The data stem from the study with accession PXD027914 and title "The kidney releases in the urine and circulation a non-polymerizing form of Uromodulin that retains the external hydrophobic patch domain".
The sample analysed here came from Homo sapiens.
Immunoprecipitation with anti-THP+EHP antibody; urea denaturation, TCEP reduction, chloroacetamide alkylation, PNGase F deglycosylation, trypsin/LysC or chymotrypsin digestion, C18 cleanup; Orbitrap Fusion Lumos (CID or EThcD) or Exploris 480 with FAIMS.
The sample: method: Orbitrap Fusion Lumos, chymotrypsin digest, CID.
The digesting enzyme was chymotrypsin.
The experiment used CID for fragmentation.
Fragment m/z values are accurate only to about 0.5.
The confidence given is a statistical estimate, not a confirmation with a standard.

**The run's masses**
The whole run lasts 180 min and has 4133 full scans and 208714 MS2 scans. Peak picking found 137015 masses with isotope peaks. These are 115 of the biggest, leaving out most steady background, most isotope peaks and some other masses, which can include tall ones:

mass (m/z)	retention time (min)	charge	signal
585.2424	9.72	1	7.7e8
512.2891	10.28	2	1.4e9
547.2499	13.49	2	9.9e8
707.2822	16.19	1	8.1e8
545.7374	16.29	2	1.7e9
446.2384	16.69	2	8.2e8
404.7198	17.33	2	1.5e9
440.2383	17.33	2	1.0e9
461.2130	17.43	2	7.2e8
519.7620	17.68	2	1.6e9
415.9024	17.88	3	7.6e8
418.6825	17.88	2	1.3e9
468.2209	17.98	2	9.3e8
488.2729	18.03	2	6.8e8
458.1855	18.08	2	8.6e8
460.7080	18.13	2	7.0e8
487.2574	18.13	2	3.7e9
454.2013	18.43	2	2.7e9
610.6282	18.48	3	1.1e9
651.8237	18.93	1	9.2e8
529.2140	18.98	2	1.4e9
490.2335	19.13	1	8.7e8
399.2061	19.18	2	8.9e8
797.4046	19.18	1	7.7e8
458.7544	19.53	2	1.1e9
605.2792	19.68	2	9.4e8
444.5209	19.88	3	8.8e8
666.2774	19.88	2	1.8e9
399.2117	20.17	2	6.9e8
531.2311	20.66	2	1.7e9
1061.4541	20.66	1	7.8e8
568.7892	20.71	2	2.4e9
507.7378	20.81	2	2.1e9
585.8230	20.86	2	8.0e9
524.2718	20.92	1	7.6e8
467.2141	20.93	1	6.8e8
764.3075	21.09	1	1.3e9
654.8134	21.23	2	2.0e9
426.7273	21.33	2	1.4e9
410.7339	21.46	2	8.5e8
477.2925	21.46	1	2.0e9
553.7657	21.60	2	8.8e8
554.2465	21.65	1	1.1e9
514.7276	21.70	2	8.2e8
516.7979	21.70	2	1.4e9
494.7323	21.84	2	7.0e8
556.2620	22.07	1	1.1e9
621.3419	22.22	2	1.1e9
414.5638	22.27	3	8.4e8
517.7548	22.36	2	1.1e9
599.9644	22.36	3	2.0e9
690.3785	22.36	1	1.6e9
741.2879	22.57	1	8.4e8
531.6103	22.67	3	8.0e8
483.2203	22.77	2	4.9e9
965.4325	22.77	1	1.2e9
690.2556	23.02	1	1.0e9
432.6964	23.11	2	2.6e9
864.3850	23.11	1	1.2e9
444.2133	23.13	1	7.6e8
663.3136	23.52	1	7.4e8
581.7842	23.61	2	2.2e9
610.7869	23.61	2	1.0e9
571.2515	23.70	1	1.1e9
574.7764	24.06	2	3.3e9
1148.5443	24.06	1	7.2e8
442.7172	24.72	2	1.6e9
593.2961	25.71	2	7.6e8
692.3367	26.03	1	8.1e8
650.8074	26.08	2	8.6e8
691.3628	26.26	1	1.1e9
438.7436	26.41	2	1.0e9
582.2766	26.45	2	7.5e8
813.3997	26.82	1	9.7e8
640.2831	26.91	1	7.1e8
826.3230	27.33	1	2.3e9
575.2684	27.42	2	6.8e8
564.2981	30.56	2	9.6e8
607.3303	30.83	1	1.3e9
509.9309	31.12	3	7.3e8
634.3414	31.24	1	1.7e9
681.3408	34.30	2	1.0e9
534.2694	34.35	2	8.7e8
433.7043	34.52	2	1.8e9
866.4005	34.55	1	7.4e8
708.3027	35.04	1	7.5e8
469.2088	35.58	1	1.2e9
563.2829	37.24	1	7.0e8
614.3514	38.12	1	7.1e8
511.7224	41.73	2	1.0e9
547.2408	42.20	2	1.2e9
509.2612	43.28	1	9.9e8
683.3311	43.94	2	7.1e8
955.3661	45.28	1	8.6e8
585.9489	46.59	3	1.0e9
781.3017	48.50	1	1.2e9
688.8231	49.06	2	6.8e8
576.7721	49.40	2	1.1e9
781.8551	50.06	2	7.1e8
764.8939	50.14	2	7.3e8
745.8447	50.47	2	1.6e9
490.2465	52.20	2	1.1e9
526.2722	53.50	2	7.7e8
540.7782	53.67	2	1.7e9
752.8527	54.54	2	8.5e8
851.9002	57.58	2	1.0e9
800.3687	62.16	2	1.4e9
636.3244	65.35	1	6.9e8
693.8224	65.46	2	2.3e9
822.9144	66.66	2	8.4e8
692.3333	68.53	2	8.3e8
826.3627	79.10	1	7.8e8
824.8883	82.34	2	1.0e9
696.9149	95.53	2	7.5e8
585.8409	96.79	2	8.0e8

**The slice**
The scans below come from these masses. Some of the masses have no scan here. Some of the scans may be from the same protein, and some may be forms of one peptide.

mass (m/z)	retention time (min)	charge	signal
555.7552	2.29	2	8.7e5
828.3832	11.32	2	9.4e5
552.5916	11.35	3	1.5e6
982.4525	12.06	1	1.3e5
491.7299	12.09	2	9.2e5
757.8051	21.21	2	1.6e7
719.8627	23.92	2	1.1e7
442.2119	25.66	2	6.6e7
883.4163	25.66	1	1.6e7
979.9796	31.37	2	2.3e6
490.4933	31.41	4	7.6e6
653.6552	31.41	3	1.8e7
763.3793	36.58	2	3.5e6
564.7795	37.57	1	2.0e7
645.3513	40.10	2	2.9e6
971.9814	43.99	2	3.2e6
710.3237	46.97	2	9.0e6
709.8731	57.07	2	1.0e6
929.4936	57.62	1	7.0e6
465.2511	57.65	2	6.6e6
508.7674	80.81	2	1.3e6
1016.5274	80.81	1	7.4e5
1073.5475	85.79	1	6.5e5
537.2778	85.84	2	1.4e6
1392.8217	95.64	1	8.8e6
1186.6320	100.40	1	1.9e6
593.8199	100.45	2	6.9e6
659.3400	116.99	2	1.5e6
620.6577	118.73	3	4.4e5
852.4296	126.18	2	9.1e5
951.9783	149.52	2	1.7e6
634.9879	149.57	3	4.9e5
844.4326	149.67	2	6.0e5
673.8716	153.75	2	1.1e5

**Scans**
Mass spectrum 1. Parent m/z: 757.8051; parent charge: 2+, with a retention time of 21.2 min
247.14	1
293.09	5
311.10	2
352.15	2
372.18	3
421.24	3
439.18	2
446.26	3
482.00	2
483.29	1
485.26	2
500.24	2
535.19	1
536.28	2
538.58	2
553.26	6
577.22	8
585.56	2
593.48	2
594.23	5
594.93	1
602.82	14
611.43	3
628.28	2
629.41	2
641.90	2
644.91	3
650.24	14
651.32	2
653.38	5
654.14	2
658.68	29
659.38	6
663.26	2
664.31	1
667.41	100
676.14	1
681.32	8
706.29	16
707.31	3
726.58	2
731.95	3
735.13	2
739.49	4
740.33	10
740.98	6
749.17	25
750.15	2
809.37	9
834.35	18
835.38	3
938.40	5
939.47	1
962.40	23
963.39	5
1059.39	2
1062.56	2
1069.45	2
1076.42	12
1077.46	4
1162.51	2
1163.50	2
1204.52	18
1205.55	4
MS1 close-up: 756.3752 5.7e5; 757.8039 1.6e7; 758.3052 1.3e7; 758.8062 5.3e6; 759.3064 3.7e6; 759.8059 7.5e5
Matched peaks: 311.10 = y2 +EY | 439.18 = y3 +Q | 553.26 = y4 +N | 681.32 = y5 +Q | 809.37 = y6 +Q | 938.40 = y7 +E | 446.26 = b3 +RC[+57.0215]E | 577.22 = b4 +M | 706.29 = b5 +E | 834.35 = b6 +Q | 962.40 = b7 +Q | 1076.42 = b8 +N | 1204.52 = b9 +Q | 602.82 = b9^2 | 667.41 = b10^2 +E | 293.09 = y2-H2O | 421.24 = y3-H2O | 536.28 = y4-NH3 | 707.31 = b5 13C | 835.38 = b6 13C | 939.47 = y7 13C | 963.39 = b7 13C | 1077.46 = b8 13C | 1205.55 = b9 13C
Peptide call: RC[+57.0215]EMEQQNQEY (confidence 0.99)

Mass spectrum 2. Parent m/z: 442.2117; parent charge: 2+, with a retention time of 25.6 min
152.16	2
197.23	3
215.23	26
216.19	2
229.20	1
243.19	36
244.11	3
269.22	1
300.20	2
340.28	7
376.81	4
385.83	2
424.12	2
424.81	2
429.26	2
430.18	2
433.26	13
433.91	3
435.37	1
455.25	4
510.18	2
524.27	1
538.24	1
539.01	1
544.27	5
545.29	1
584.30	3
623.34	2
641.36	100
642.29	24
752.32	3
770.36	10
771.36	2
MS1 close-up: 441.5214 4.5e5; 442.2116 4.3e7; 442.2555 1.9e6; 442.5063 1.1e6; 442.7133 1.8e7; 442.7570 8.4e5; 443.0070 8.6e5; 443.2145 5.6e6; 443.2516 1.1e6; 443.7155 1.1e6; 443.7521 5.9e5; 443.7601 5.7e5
Matched peaks: 269.22 = y2 +HL | 340.28 = y3 +A | 455.25 = y4 +D | 584.30 = y5 +E | 641.36 = y6 +G | 770.36 = y7 +E | 243.19 = b2 +LE | 429.26 = b4 +GE | 544.27 = b5 +D | 215.23 = a2 | 433.26 = precursor-H2O^2 | 545.29 = b5 13C | 642.29 = y6 13C | 771.36 = y7 13C
Peptide call: LEGEDAHL (confidence 0.99)

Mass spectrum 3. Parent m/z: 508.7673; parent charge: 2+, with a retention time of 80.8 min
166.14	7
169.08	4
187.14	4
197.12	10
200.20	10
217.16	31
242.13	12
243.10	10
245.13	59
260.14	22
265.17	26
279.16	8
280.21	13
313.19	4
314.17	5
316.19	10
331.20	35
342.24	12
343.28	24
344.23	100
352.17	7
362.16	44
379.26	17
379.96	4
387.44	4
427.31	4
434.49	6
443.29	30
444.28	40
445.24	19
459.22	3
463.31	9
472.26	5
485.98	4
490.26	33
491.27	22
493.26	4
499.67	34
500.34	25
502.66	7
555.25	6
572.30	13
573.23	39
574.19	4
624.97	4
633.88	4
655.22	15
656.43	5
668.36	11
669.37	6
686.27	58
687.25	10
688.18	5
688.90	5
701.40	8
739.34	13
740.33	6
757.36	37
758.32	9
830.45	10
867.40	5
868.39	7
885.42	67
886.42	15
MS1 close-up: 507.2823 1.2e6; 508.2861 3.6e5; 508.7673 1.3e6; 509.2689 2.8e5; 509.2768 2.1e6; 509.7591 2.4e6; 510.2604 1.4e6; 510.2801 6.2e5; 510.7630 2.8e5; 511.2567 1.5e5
Matched peaks: 260.14 = y2 +QL | 331.20 = y3 +A | 444.28 = y4 +L | 572.30 = y5 +Q | 701.40 = y6 +E | 830.45 = y7 +E | 187.14 = b2 +SV | 316.19 = b3 +E | 573.23 = b5 +EQ | 686.27 = b6 +L | 757.36 = b7 +A | 885.42 = b8 +Q | 242.13 = y2-H2O | 313.19 = y3-H2O | 314.17 = y3-NH3 | 169.08 = b2-H2O | 668.36 = b6-H2O | 739.34 = b7-H2O | 867.40 = b8-H2O | 868.39 = b8-NH3 | 499.67 = precursor-H2O^2 | 574.19 = b5 13C | 687.25 = b6 13C | 758.32 = b7 13C | 886.42 = b8 13C
Peptide call: SVEEQLAQL (confidence 0.99)

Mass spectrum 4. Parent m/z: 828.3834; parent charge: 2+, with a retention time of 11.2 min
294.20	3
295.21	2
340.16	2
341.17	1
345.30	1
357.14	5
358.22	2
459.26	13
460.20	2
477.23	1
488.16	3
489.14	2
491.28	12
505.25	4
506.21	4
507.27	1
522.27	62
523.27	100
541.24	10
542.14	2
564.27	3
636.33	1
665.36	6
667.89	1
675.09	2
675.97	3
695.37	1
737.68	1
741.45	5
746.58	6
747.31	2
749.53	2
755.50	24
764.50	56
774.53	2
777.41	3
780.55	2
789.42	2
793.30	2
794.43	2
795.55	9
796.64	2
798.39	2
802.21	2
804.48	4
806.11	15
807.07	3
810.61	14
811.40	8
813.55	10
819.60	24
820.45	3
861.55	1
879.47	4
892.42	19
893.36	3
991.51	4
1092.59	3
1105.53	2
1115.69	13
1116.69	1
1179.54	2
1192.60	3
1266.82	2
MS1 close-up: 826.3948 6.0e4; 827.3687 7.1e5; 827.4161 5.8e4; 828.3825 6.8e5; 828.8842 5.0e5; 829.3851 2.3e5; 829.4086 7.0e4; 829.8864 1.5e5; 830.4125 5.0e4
Matched peaks: 564.27 = y5 | 665.36 = y6 +T | 764.50 = y7 +V | 879.47 = y8 +D | 741.45 = y14^2 | 777.41 = b8 | 892.42 = b9 +D | 991.51 = b10 +V | 1092.59 = b11 +T | 1179.54 = b12 +S | 755.50 = b15^2 +SSR | 459.26 = y4-H2O | 1192.60 = y11-NH3 | 506.21 = a6 | 819.60 = precursor-H2O^2 | 893.36 = b9 13C
Peptide call: SSGSQSSRDVTSSSRQ (confidence 0.99)

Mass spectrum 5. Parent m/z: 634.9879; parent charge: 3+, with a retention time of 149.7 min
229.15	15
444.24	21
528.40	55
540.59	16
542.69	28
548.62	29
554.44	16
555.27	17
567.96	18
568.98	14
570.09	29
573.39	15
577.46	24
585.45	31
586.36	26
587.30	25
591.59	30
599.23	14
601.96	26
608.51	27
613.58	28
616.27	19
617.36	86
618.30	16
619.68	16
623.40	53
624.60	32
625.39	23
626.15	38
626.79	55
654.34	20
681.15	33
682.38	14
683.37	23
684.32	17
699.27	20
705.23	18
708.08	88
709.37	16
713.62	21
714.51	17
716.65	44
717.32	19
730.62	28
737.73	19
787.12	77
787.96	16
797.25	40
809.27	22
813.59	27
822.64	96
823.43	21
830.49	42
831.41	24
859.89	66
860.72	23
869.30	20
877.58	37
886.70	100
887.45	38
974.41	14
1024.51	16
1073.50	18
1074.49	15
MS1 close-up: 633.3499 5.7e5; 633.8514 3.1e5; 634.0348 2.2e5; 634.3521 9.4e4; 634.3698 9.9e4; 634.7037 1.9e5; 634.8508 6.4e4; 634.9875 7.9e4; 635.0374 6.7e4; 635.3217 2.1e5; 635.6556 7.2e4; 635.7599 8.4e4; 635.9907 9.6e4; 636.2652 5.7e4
Matched peaks: 830.49 = y7 | 717.32 = b6 | 887.45 = b8 +IG | 974.41 = b9 +S | 601.96 = b11^2 +VE | 730.62 = b13^2 +EQ | 787.12 = b14^2 +L | 822.64 = b15^2 +A | 886.70 = b16^2 +Q | 554.44 = y5-H2O | 683.37 = y6-H2O | 699.27 = b6-H2O | 877.58 = b16-H2O^2 | 444.24 = y4 or b8^2 | 1073.50 = y10 or b10 | 831.41 = y7 13C
Peptide call: AQIQEM[+15.9949]IGSVEEQLAQL (confidence 0.90)

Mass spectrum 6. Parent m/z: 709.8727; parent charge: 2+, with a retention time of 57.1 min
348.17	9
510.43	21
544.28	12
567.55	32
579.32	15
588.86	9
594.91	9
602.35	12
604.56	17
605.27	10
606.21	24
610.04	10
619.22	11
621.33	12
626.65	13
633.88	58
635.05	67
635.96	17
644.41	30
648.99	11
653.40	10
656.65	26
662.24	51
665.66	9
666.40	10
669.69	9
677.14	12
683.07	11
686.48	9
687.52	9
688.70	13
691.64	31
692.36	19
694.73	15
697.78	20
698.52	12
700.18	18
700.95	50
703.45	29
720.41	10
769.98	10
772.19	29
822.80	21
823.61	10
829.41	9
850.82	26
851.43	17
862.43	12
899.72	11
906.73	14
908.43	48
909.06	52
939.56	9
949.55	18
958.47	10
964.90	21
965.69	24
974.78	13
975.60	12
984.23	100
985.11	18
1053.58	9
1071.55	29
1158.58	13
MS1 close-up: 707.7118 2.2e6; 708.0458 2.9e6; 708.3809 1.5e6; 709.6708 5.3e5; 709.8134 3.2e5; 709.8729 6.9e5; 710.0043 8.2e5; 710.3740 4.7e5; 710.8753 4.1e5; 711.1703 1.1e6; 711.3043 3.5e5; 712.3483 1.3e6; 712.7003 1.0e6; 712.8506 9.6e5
Matched peaks: 348.17 = y3 +SEL | 677.14 = y6 +SEI | 862.43 = y8 +GK | 949.55 = y9 +S | 588.86 = y11^2 +VQ | 829.41 = b8 | 958.47 = b9 +E | 1071.55 = b10 +I | 1158.58 = b11 +S | 1053.58 = b10-H2O | 700.95 = precursor-H2O^2
Peptide call: ELVQSGKSEISEL (confidence 0.99)

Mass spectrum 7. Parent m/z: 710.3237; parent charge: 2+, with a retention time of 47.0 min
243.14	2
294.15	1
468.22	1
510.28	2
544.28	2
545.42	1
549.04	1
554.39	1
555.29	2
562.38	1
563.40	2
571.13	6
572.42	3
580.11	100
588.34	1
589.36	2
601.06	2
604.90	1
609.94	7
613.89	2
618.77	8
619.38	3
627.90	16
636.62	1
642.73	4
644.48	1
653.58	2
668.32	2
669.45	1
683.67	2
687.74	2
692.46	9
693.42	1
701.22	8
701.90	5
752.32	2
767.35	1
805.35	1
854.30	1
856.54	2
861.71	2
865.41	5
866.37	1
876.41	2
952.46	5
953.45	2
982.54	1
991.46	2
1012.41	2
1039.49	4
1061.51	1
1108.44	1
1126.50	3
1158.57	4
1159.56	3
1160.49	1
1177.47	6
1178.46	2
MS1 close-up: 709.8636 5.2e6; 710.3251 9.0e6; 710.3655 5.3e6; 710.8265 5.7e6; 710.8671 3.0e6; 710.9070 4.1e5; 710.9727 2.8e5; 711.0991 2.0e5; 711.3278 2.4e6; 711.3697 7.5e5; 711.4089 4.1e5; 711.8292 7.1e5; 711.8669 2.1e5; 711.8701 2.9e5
Against scan 2, the neutral mass is about 536.22 Da heavier. Moved by the same mass: scan 2's y3 to 876.41 (y8 here), y4 to 991.46 (y9 here), y6 to 1177.47 (y11 here).
Matched peaks: 294.15 = y2 +QF | 468.22 = y4 +SS | 555.29 = y5 +S | 876.41 = y8 +AHL | 991.46 = y9 +D | 1177.47 = y11 +GE | 589.36 = y11^2 | 752.32 = b7 | 865.41 = b8 +L | 952.46 = b9 +S | 1039.49 = b10 +S | 1126.50 = b11 +S | 627.90 = b12^2 +Q | 580.11 = y11-H2O^2 | 701.22 = precursor-H2O^2 | 866.37 = b8 13C | 953.45 = b9 13C | 1178.46 = y11 13C
Peptide call: LEGEDAHLSSSQF (confidence 0.99)

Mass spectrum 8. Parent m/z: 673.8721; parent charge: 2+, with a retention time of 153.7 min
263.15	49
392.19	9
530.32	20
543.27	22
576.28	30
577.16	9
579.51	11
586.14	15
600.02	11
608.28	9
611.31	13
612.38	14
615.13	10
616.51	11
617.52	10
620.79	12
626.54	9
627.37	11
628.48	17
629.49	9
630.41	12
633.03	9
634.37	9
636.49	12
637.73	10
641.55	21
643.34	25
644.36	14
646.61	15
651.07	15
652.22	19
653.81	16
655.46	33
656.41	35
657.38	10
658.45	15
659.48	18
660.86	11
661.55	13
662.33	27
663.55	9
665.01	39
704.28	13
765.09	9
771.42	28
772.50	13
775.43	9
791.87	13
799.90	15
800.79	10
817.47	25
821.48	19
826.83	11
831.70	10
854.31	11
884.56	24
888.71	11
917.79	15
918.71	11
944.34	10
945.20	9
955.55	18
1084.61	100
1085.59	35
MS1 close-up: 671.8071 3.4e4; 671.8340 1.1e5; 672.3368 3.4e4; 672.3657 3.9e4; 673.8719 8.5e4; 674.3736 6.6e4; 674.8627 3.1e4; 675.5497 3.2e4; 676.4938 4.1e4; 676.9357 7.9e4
Matched peaks: 263.15 = y2 +PF | 392.19 = y3 +E | 576.28 = y5 +IA | 704.28 = y6 +Q | 817.47 = y7 +L | 530.32 = b5 | 643.34 = b6 +L | 771.42 = b7 +Q | 884.56 = b8 +I | 955.55 = b9 +A | 1084.61 = b10 +E | 665.01 = precursor-H2O^2 | 577.16 = y5 13C | 644.36 = b6 13C | 772.50 = b7 13C | 1085.59 = b10 13C
Peptide call: LGYPVLQIAEPF (confidence 0.99)

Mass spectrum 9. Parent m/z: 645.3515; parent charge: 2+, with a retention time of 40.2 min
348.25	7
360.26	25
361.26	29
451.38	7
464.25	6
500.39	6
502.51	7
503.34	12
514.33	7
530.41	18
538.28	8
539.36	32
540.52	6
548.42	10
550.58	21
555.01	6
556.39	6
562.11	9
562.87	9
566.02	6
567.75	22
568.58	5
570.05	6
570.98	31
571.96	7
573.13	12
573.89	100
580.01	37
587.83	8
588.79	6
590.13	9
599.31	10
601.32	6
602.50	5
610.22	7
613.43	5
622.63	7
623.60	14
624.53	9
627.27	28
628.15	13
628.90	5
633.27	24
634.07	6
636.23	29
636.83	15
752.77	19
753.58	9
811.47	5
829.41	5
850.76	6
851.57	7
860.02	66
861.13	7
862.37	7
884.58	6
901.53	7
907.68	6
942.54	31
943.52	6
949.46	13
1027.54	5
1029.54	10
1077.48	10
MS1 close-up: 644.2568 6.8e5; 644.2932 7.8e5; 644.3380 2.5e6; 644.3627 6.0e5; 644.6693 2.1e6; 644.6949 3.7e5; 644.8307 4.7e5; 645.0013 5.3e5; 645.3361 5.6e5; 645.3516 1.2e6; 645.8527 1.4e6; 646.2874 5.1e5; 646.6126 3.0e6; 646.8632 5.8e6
Compared with scan 6, the neutral mass is about 129.04 Da lighter. Shared peaks include that scan's y3 and y9. Shifted by that mass: scan 6's b9 to 829.41 (b8 here), b10 to 942.54 (b9 here), b11 to 1029.54 (b10 here).
Matched peaks: 348.25 = y3 +SEL | 590.13 = y5 +EI | 949.46 = y9 | 1077.48 = y10 +Q | 539.36 = y10^2 | 613.43 = b6 | 829.41 = b8 +SE | 942.54 = b9 +I | 1029.54 = b10 +S | 530.41 = y10-H2O^2 | 811.47 = b8-H2O | 580.01 = b11^2 or y11-H2O^2 | 636.23 = precursor-H2O^2 | 943.52 = b9 13C
Peptide call: LVQSGKSEISEL (confidence 0.99)

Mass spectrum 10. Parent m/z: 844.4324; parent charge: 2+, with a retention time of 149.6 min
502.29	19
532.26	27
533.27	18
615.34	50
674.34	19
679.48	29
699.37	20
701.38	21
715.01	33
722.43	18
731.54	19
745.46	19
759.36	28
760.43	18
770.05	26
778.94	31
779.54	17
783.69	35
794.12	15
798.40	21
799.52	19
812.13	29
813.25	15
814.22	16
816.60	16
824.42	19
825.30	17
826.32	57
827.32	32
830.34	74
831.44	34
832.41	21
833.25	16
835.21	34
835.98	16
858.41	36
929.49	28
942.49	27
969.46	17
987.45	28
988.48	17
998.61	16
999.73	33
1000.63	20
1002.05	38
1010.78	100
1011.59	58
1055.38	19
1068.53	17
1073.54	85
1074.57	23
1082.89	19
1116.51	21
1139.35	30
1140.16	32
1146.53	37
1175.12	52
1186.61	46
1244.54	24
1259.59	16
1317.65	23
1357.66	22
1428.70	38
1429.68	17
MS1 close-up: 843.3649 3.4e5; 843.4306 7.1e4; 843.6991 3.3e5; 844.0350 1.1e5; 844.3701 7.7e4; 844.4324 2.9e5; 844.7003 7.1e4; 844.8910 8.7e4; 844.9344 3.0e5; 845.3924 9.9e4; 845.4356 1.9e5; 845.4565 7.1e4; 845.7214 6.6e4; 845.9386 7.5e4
Against scan 3, the neutral mass is about 671.33 Da heavier. Recurring here: that scan's y6 and y7. Shifted by that mass: that scan's b2 to 858.41 (b8 here), b3 to 987.45 (b9 here), b5 to 1244.54 (b11 here), b6 to 1357.66 (b12 here), b7 to 1428.70 (b13 here).
Matched peaks: 701.38 = y6 | 830.34 = y7 +E | 929.49 = y8 +V | 1073.54 = y10 +GS | 1186.61 = y11 +I | 1317.65 = y12 +M | 502.29 = b4 | 615.34 = b5 +I | 759.36 = b7 +GS | 858.41 = b8 +V | 987.45 = b9 +E | 1116.51 = b10 +E | 1244.54 = b11 +Q | 1357.66 = b12 +L | 1428.70 = b13 +A | 969.46 = b9-H2O | 835.21 = precursor-H2O^2 | 831.44 = y7 13C | 988.48 = b9 13C | 1074.57 = y10 13C
Peptide call: IQEMIGSVEEQLAQL (confidence 0.99)

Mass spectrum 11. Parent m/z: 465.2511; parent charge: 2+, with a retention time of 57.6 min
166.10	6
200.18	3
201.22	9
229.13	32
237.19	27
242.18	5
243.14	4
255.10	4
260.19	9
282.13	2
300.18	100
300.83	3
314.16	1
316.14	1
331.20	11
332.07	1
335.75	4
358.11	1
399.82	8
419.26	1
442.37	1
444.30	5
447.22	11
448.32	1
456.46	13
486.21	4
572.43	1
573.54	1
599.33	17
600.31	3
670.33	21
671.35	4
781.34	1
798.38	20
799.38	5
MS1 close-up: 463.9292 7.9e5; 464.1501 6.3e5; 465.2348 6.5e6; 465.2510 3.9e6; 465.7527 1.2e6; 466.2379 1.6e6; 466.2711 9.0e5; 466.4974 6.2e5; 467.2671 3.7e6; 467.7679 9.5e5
Compared with scan 3, this peptide measures about 87.03 Da lighter. The peaks in common include that scan's y2, y3 and y4. Shifted by that mass: that scan's b3 to 229.13 (b2 here), b5 to 486.21 (b4 here), b6 to 599.33 (b5 here), b7 to 670.33 (b6 here), b8 to 798.38 (b7 here).
Matched peaks: 260.19 = y2 +QL | 331.20 = y3 +A | 444.30 = y4 +L | 229.13 = b2 +VE | 486.21 = b4 +EQ | 599.33 = b5 +L | 670.33 = b6 +A | 798.38 = b7 +Q | 242.18 = y2-H2O | 201.22 = a2 | 456.46 = precursor-H2O^2 | 600.31 = b5 13C | 671.35 = b6 13C | 799.38 = b7 13C
Peptide call: VEEQLAQL (confidence 0.99)

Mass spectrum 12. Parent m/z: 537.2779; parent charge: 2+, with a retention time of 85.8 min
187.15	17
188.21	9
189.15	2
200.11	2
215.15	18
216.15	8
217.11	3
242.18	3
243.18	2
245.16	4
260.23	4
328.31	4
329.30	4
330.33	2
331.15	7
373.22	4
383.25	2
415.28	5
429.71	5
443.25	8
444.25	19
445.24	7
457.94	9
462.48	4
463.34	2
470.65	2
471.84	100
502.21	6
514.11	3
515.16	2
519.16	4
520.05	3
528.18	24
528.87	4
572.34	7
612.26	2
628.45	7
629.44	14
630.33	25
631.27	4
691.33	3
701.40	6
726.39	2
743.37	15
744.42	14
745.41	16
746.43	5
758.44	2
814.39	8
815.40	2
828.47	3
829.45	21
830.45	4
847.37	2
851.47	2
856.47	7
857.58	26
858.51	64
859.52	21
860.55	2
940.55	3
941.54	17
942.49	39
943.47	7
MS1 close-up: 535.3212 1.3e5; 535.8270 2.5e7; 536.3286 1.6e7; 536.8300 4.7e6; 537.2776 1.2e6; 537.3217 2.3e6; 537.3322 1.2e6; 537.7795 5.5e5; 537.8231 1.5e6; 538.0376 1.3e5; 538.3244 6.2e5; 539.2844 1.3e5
Relative to scan 3, the neutral mass is about 57.02 Da heavier. The peaks in common include that scan's y2, y3, y4, y5 and y6. Moved by the same mass: scan 3's b3 to 373.22 (b4 here), b5 to 630.33 (b6 here), b6 to 743.37 (b7 here), b7 to 814.39 (b8 here), b8 to 942.49 (b9 here).
Matched peaks: 260.23 = y2 +QL | 331.15 = y3 +A | 444.25 = y4 +L | 572.34 = y5 +Q | 701.40 = y6 +E | 373.22 = b4 | 502.21 = b5 +E | 630.33 = b6 +Q | 743.37 = b7 +L | 814.39 = b8 +A | 942.49 = b9 +Q | 242.18 = y2-H2O | 612.26 = b6-H2O | 528.18 = precursor-H2O^2 | 445.24 = y4 13C | 631.27 = b6 13C | 815.40 = b8 13C | 943.47 = b9 13C
Peptide call: GSVEEQLAQL (confidence 0.99)

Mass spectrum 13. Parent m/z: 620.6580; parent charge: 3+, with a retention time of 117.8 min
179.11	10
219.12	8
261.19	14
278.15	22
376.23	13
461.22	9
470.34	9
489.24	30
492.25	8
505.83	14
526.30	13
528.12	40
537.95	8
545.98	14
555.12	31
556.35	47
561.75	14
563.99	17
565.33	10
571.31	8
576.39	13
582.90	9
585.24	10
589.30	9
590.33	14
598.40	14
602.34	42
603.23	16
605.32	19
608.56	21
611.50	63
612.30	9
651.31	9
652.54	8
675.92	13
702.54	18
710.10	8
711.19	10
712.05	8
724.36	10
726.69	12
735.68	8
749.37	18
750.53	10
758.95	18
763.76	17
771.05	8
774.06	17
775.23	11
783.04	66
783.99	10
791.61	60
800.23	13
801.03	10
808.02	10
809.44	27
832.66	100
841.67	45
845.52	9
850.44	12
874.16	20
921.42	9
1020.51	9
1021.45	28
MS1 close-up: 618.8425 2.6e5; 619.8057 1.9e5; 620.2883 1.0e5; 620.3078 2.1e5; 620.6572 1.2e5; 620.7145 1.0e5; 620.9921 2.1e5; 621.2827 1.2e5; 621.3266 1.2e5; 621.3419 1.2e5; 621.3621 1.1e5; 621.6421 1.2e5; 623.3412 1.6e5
Matched peaks: 179.11 = y1 +C[+57.0215] | 278.15 = y2 +V | 492.25 = y4 +TI | 749.37 = y7 +GTV | 850.44 = y8 +T | 921.42 = y9 +A | 1020.51 = y10 +V | 261.19 = b2 +IF | 526.30 = b5 +PPA | 470.34 = b9^2 | 505.83 = b10^2 +A | 556.35 = b11^2 +T | 735.68 = b15^2 | 841.67 = b17^2 +IV | 783.04 = b16-H2O^2 | 832.66 = b17-H2O^2 | 750.53 = y7 13C
Peptide call: IFPPAADQVATGTVTIVC[+57.0215] (confidence 0.90)

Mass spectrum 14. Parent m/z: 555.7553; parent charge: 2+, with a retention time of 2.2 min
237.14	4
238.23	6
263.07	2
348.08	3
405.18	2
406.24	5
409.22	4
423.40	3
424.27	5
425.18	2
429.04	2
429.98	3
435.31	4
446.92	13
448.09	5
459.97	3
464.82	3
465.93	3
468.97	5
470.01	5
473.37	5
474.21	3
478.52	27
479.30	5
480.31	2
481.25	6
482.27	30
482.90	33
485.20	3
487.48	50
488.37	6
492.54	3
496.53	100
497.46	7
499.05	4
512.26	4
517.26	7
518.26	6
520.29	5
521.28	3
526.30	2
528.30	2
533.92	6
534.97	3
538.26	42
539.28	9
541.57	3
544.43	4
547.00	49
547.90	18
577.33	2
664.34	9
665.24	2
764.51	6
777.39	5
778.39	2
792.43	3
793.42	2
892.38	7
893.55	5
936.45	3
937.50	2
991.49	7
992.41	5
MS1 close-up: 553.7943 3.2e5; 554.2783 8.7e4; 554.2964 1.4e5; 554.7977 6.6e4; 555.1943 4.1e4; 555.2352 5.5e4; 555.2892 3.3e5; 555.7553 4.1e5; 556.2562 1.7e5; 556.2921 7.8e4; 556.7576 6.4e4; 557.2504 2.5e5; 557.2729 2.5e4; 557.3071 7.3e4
Compared with scan 4, this peptide measures about 545.26 Da lighter. Recurring here: that scan's b8, b9 and b10.
Matched peaks: 577.33 = y5 | 664.34 = y6 +S | 792.43 = y7 +Q | 936.45 = y9 +GS | 777.39 = b8 | 892.38 = b9 +D | 446.92 = b9^2 | 991.49 = b10 +V | 496.53 = b10^2 | 517.26 = b6-NH3 | 547.00 = precursor-H2O^2 | 665.24 = y6 13C | 778.39 = b8 13C | 893.55 = b9 13C | 937.50 = y9 13C | 992.41 = b10 13C
Peptide call: SSGSQSSRDVT (confidence 0.99)

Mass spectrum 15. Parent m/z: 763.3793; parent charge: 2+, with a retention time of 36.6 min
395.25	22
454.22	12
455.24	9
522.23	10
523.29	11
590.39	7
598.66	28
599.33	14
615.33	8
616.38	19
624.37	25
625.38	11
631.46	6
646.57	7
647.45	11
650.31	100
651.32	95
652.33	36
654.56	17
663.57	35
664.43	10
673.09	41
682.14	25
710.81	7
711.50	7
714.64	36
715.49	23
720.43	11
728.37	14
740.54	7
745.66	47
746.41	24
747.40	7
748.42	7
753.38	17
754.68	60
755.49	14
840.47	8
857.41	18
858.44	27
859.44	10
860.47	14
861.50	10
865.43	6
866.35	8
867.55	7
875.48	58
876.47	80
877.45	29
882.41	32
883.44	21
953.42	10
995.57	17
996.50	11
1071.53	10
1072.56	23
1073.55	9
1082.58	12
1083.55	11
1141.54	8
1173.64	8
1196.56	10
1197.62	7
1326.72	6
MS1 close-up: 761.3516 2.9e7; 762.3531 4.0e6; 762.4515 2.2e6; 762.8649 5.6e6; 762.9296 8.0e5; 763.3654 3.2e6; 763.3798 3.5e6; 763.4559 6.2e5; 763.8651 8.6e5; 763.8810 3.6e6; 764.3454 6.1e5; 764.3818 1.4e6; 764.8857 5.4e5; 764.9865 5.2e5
Matched peaks: 395.25 = y3 +GRY | 523.29 = y4 +K | 624.37 = y5 +T | 753.38 = y6 +E | 882.41 = y7 +E | 995.57 = y8 +L | 1082.58 = y9 +S | 1196.56 = y10 +N | 663.57 = y11^2 +E | 673.09 = b12^2 | 865.43 = y7-NH3 | 710.81 = y12-H2O^2 | 1326.72 = b12-H2O | 616.38 = a6 | 754.68 = precursor-H2O^2 | 625.38 = y5 13C | 883.44 = y7 13C | 996.50 = y8 13C | 1083.55 = y9 13C | 1197.62 = y10 13C
Peptide call: SLENSLEETKGRY (confidence 0.99)

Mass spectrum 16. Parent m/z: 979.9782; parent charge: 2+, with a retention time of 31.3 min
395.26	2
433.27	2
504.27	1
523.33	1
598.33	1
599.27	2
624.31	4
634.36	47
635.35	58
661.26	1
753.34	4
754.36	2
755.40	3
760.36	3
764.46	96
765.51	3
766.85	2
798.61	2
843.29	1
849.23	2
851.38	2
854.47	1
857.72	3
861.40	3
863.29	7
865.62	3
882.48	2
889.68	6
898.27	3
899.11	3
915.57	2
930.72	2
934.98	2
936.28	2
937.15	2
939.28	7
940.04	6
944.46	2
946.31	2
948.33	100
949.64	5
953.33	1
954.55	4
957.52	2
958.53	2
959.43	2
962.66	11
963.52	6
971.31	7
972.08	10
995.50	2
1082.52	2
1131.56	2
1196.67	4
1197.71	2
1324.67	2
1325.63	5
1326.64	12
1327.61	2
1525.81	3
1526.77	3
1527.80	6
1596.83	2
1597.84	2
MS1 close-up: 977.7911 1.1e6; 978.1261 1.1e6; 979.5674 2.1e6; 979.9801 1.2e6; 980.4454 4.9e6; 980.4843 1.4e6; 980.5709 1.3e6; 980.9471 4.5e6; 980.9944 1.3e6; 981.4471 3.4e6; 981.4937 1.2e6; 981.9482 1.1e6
Against scan 15, this peptide measures about 433.20 Da heavier. Recurring here: scan 15's y3, y4, y5, y6, y7, y8 and y10.
Matched peaks: 395.26 = y3 +GRY | 523.33 = y4 +K | 624.31 = y5 +T | 753.34 = y6 +E | 882.48 = y7 +E | 995.50 = y8 +L | 1196.67 = y10 +NS | 1325.63 = y11 +E | 1525.81 = y13 +SL | 634.36 = b6 | 504.27 = b5-NH3 | 754.36 = y6 13C | 1197.71 = y10 13C | 1526.77 = y13 13C
Peptide call: SM[+15.9949]KASLENSLEETKGRY (confidence 0.99)

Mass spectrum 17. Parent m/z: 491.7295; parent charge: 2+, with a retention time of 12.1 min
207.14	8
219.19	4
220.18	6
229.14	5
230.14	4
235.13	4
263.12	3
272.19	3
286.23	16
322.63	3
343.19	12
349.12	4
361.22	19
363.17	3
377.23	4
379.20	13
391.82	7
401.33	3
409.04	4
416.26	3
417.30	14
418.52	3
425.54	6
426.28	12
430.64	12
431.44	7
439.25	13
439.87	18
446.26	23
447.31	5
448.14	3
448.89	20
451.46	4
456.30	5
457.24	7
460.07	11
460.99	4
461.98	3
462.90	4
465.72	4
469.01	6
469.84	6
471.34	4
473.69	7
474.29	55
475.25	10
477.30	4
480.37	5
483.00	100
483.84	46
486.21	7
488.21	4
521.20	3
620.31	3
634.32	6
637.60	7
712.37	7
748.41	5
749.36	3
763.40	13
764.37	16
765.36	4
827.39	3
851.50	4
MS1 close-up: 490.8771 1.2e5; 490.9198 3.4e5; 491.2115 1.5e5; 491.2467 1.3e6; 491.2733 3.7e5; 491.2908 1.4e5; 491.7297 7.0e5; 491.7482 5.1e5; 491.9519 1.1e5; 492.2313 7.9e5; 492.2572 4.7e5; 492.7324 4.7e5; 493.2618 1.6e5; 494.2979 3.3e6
Compared with scan 16, this peptide measures about 976.50 Da lighter. Shared peaks include that scan's b6. Shifted by that mass: that scan's y10 to 220.18 (y2 here), y11 to 349.12 (y3 here).
Matched peaks: 220.18 = y2 +NS | 349.12 = y3 +E | 620.31 = y6 +ASL | 748.41 = y7 +K | 235.13 = b2 +SM[+15.9949] | 363.17 = b3 +K | 521.20 = b5 +AS | 634.32 = b6 +L | 763.40 = b7 +E | 416.26 = b4-H2O | 417.30 = b4-NH3 | 207.14 = a2 | 439.25 = b8^2 or y8-H2O^2 | 483.00 = precursor-H2O^2 | 749.36 = y7 13C
Peptide call: SM[+15.9949]KASLENS (confidence 0.99)

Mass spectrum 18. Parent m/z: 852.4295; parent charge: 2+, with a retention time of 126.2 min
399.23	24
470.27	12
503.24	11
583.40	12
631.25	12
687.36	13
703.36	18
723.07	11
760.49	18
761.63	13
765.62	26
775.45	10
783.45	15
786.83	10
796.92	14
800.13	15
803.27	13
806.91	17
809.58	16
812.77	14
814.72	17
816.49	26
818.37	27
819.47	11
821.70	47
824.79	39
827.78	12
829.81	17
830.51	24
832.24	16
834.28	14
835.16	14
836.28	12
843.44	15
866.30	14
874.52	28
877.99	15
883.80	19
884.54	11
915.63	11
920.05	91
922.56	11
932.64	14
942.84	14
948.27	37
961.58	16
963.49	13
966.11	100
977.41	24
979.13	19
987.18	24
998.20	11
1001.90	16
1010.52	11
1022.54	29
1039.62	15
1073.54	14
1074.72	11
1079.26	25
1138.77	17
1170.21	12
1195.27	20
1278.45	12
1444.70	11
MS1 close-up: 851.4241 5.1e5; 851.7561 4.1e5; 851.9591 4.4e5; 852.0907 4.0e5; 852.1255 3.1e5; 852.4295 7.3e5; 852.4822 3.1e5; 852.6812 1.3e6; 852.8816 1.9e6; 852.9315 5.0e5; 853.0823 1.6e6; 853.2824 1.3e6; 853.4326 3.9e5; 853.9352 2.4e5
Matched peaks: 830.51 = y7 | 1073.54 = y10 +GSV | 631.25 = b5 | 775.45 = b7 +GS | 874.52 = b8 +V | 1444.70 = b13 | 843.44 = precursor-H2O^2 | 1074.72 = y10 13C
Peptide call: IQEM[+15.9949]IGSVEEQLAQL (confidence 0.30)

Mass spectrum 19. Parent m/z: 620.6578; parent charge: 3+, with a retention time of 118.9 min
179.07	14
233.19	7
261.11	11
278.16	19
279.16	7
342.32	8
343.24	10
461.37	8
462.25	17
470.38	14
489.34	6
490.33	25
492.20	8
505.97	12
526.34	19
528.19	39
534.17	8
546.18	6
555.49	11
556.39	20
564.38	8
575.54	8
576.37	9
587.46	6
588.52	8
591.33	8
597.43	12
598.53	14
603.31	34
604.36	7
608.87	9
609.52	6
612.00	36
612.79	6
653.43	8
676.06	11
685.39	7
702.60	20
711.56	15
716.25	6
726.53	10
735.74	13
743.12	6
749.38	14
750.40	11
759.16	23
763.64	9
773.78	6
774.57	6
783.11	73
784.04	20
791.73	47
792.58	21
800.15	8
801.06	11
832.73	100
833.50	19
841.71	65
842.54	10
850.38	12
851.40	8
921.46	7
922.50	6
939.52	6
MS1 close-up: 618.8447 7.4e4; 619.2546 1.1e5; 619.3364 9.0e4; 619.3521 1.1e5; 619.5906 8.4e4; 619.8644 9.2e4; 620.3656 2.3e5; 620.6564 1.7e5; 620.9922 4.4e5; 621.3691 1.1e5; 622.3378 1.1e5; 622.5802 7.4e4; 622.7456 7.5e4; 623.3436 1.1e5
Same precursor as scan 13. Shared peaks include scan 13's b11^2, b15^2, b17^2, y1, y2, y4, y7 and y8.
Matched peaks: 179.07 = y1 +C[+57.0215] | 278.16 = y2 +V | 492.20 = y4 +TI | 591.33 = y5 +V | 749.38 = y7 +GT | 850.38 = y8 +T | 261.11 = b2 +IF | 526.34 = b5 +PPA | 597.43 = b6 +A | 939.52 = b9 +DQV | 470.38 = b9^2 | 505.97 = b10^2 +A | 556.39 = b11^2 +T | 735.74 = b15^2 | 791.73 = b16^2 +I | 841.71 = b17^2 +V | 676.06 = b14-H2O^2 | 726.53 = b15-H2O^2 | 783.11 = b16-H2O^2 | 832.73 = b17-H2O^2 | 233.19 = a2 | 851.40 = y8 13C
Peptide call: IFPPAADQVATGTVTIVC[+57.0215] (confidence 0.99)

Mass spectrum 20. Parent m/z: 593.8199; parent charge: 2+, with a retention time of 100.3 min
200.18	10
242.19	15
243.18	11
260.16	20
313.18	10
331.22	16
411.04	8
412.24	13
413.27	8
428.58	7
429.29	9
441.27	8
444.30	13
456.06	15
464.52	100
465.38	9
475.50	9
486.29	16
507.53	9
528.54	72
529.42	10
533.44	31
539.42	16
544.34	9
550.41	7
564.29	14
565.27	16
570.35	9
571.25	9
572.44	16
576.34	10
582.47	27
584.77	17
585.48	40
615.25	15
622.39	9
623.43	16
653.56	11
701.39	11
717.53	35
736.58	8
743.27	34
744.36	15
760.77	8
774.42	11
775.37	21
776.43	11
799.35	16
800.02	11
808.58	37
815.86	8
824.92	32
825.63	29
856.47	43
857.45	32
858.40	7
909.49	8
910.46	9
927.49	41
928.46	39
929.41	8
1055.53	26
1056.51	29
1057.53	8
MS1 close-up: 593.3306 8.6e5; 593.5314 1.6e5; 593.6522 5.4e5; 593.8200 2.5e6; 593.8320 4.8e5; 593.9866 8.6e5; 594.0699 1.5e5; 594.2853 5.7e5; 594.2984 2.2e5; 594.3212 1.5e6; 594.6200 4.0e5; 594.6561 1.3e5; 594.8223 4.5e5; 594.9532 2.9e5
Against scan 12, this peptide measures about 113.08 Da heavier. Recurring here: that scan's y2, y3, y4, y5 and y6. Shifted by that mass: that scan's b4 to 486.29 (b5 here), b5 to 615.25 (b6 here), b6 to 743.27 (b7 here), b7 to 856.47 (b8 here), b8 to 927.49 (b9 here).
Matched peaks: 260.16 = y2 +QL | 331.22 = y3 +A | 444.30 = y4 +L | 572.44 = y5 +Q | 701.39 = y6 +E | 486.29 = b5 | 615.25 = b6 +E | 743.27 = b7 +Q | 856.47 = b8 +L | 927.49 = b9 +A | 1055.53 = b10 +Q | 242.19 = y2-H2O | 313.18 = y3-H2O | 1056.51 = y10-NH3 | 909.49 = b9-H2O | 910.46 = b9-NH3 | 584.77 = precursor-H2O^2 | 744.36 = b7 13C | 1057.53 = y10-NH3 13C
Peptide call: IGSVEEQLAQL (confidence 0.99)

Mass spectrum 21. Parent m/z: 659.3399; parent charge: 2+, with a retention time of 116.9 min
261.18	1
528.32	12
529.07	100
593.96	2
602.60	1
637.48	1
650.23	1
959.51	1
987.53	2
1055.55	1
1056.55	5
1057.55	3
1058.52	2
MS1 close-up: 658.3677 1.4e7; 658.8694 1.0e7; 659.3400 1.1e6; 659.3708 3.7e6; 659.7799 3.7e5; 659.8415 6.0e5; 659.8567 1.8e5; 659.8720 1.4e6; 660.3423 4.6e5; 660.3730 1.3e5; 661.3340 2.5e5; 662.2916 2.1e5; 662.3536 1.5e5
Matched peaks: 987.53 = b9 | 1055.55 = y10-H2O | 1056.55 = y10-NH3 | 528.32 = y10-H2O^2 | 1057.55 = y10-NH3 13C
Peptide call: MIGSVEEQLAQL (confidence 0.60)

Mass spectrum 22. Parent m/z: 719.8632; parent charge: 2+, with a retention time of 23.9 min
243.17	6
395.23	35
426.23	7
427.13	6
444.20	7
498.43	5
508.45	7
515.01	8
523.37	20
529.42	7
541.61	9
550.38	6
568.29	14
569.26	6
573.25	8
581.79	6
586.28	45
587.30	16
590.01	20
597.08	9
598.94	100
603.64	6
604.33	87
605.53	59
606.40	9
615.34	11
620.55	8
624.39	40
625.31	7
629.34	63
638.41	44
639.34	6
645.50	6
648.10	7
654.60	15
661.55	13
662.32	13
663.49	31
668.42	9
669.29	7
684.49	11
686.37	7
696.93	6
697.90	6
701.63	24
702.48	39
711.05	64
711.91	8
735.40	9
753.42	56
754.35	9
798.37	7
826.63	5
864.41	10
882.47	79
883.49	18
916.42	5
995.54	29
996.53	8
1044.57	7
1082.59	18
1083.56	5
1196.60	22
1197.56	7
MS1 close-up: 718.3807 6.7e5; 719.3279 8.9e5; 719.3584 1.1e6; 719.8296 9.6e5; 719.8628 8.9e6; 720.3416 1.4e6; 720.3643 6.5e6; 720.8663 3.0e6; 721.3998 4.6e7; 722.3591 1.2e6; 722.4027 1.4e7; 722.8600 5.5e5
Compared with scan 15, the neutral mass is about 87.03 Da lighter. The peaks in common include that scan's y4, y5, y6, y7, y8, y9, y10 and y11^2. Moved by the same mass, divided by the ion's charge: that scan's b12^2 to 629.34 (b11^2 here).
Matched peaks: 395.23 = y3 +GRY | 523.37 = y4 +K | 624.39 = y5 +T | 753.42 = y6 +E | 882.47 = y7 +E | 995.54 = y8 +L | 498.43 = y8^2 | 1082.59 = y9 +S | 1196.60 = y10 +N | 598.94 = y10^2 | 663.49 = y11^2 +E | 243.17 = b2 +LE | 444.20 = b4 +NS | 686.37 = b6 +LE | 916.42 = b8 +ET | 1044.57 = b9 +K | 629.34 = b11^2 +GR | 735.40 = y6-H2O | 864.41 = y7-H2O | 590.01 = y10-H2O^2 | 426.23 = b4-H2O | 668.42 = b6-H2O | 798.37 = b7-NH3 | 529.42 = a5 | 711.05 = precursor-H2O^2 | 625.31 = y5 13C | 754.35 = y6 13C | 883.49 = y7 13C | 996.53 = y8 13C | 1197.56 = y10 13C
Peptide call: LENSLEETKGRY (confidence 0.99)

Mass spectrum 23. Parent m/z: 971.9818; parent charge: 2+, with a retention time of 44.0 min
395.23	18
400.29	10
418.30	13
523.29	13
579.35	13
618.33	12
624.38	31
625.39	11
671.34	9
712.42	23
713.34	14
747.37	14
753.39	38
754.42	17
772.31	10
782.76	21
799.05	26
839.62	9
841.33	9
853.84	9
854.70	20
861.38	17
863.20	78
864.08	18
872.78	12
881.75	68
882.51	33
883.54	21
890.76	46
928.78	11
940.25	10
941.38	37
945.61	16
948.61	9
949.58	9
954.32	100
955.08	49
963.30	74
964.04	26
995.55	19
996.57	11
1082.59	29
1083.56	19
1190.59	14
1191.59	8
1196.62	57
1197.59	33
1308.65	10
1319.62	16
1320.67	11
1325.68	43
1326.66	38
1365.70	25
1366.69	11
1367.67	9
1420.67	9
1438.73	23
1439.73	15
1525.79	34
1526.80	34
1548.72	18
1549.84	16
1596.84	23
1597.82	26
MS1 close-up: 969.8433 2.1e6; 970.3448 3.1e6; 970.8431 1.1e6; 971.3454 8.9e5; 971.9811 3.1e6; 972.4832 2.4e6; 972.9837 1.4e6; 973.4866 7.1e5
Relative to scan 16, the neutral mass is about 15.99 Da lighter. Recurring here: that scan's y4, y5, y6, y7, y8, y10, y11 and y13. Moved by the same mass: that scan's b6 to 618.33.
Matched peaks: 395.23 = y3 +GRY | 523.29 = y4 +K | 624.38 = y5 +T | 753.39 = y6 +E | 882.51 = y7 +E | 995.55 = y8 +L | 1082.59 = y9 +S | 1196.62 = y10 +N | 1325.68 = y11 +E | 1438.73 = y12 +L | 1525.79 = y13 +S | 1596.84 = y14 +A | 799.05 = y14^2 | 863.20 = y15^2 +K | 928.78 = y16^2 +M | 418.30 = b4 | 618.33 = b6 +SL | 747.37 = b7 +E | 861.38 = b8 +N | 948.61 = b9 +S | 1190.59 = b11 +LE | 1319.62 = b12 +E | 1420.67 = b13 +T | 1548.72 = b14 +K | 881.75 = b16^2 +GR | 1308.65 = y11-NH3 | 400.29 = b4-H2O | 963.30 = precursor-H2O^2 | 625.39 = y5 13C | 754.42 = y6 13C | 883.54 = y7 13C | 996.57 = y8 13C | 1083.56 = y9 13C | 1191.59 = b11 13C | 1197.59 = y10 13C | 1320.67 = b12 13C | 1326.66 = y11 13C | 1439.73 = y12 13C | 1526.80 = y13 13C | 1549.84 = b14 13C | 1597.82 = y14 13C
Peptide call: SMKASLENSLEETKGRY (confidence 0.99)

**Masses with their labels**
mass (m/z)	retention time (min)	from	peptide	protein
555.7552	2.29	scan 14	SSGSQSSRDVT	KRT14 (or a close relative), a contaminant
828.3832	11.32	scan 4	SSGSQSSRDVTSSSRQ	KRT14 (or a close relative), a contaminant
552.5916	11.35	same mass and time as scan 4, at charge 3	SSGSQSSRDVTSSSRQ	KRT14 (or a close relative), a contaminant
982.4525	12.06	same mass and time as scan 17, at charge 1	SM[+15.9949]KASLENS	KRT14 (or a close relative), a contaminant
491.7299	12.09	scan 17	SM[+15.9949]KASLENS	KRT14 (or a close relative), a contaminant
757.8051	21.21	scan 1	RC[+57.0215]EMEQQNQEY	KRT14 (or a close relative), a contaminant
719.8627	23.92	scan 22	LENSLEETKGRY	KRT14 (or a close relative), a contaminant
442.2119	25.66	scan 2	LEGEDAHL	KRT14 (or a close relative), a contaminant
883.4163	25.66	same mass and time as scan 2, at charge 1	LEGEDAHL	KRT14 (or a close relative), a contaminant
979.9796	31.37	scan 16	SM[+15.9949]KASLENSLEETKGRY	KRT14 (or a close relative), a contaminant
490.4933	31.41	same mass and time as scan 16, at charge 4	SM[+15.9949]KASLENSLEETKGRY	KRT14 (or a close relative), a contaminant
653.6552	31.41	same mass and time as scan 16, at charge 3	SM[+15.9949]KASLENSLEETKGRY	KRT14 (or a close relative), a contaminant
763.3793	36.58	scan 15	SLENSLEETKGRY	KRT14 (or a close relative), a contaminant
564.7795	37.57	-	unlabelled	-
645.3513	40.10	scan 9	LVQSGKSEISEL	KRT14 (or a close relative), a contaminant
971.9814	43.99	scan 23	SMKASLENSLEETKGRY	KRT14 (or a close relative), a contaminant
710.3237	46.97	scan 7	LEGEDAHLSSSQF	KRT14 (or a close relative), a contaminant
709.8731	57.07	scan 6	ELVQSGKSEISEL	KRT14 (or a close relative), a contaminant
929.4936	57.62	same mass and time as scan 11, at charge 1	VEEQLAQL	KRT14 (or a close relative), a contaminant
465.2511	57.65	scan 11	VEEQLAQL	KRT14 (or a close relative), a contaminant
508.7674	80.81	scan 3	SVEEQLAQL	KRT14 (or a close relative), a contaminant
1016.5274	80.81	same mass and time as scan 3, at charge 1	SVEEQLAQL	KRT14 (or a close relative), a contaminant
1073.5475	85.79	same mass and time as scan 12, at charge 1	GSVEEQLAQL	KRT14 (or a close relative), a contaminant
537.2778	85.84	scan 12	GSVEEQLAQL	KRT14 (or a close relative), a contaminant
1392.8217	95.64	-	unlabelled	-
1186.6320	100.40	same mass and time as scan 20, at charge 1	IGSVEEQLAQL	KRT14 (or a close relative), a contaminant
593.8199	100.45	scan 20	IGSVEEQLAQL	KRT14 (or a close relative), a contaminant
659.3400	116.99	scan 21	MIGSVEEQLAQL (uncertain)	KRT14 (or a close relative), a contaminant, if the peptide is right
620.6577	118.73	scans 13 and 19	IFPPAADQVATGTVTIVC[+57.0215]	-
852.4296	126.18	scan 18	IQEM[+15.9949]IGSVEEQLAQL (only a guess)	KRT14 (or a close relative), a contaminant, if the peptide is right
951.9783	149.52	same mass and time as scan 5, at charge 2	AQIQEM[+15.9949]IGSVEEQLAQL	KRT14 (or a close relative), a contaminant
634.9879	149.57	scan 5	AQIQEM[+15.9949]IGSVEEQLAQL	KRT14 (or a close relative), a contaminant
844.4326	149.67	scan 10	IQEMIGSVEEQLAQL	KRT14 (or a close relative), a contaminant
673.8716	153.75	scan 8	LGYPVLQIAEPF	KIAA1549

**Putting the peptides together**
- Scans 1, 2, 3, 4, 5, 6, 7, 9, 10, 11, 12, 14, 15, 16, 17, 20, 22 and 23: 17 peptides of Keratin, type I cytoskeletal 14 (KRT14, P02533), a common contaminant. These scans cover residues 322-334, 350-366, 371-398 and 419-447 of its 472 residues. 12 of the peptides could also come from a close relative. Scans 18 and 21 may belong here too.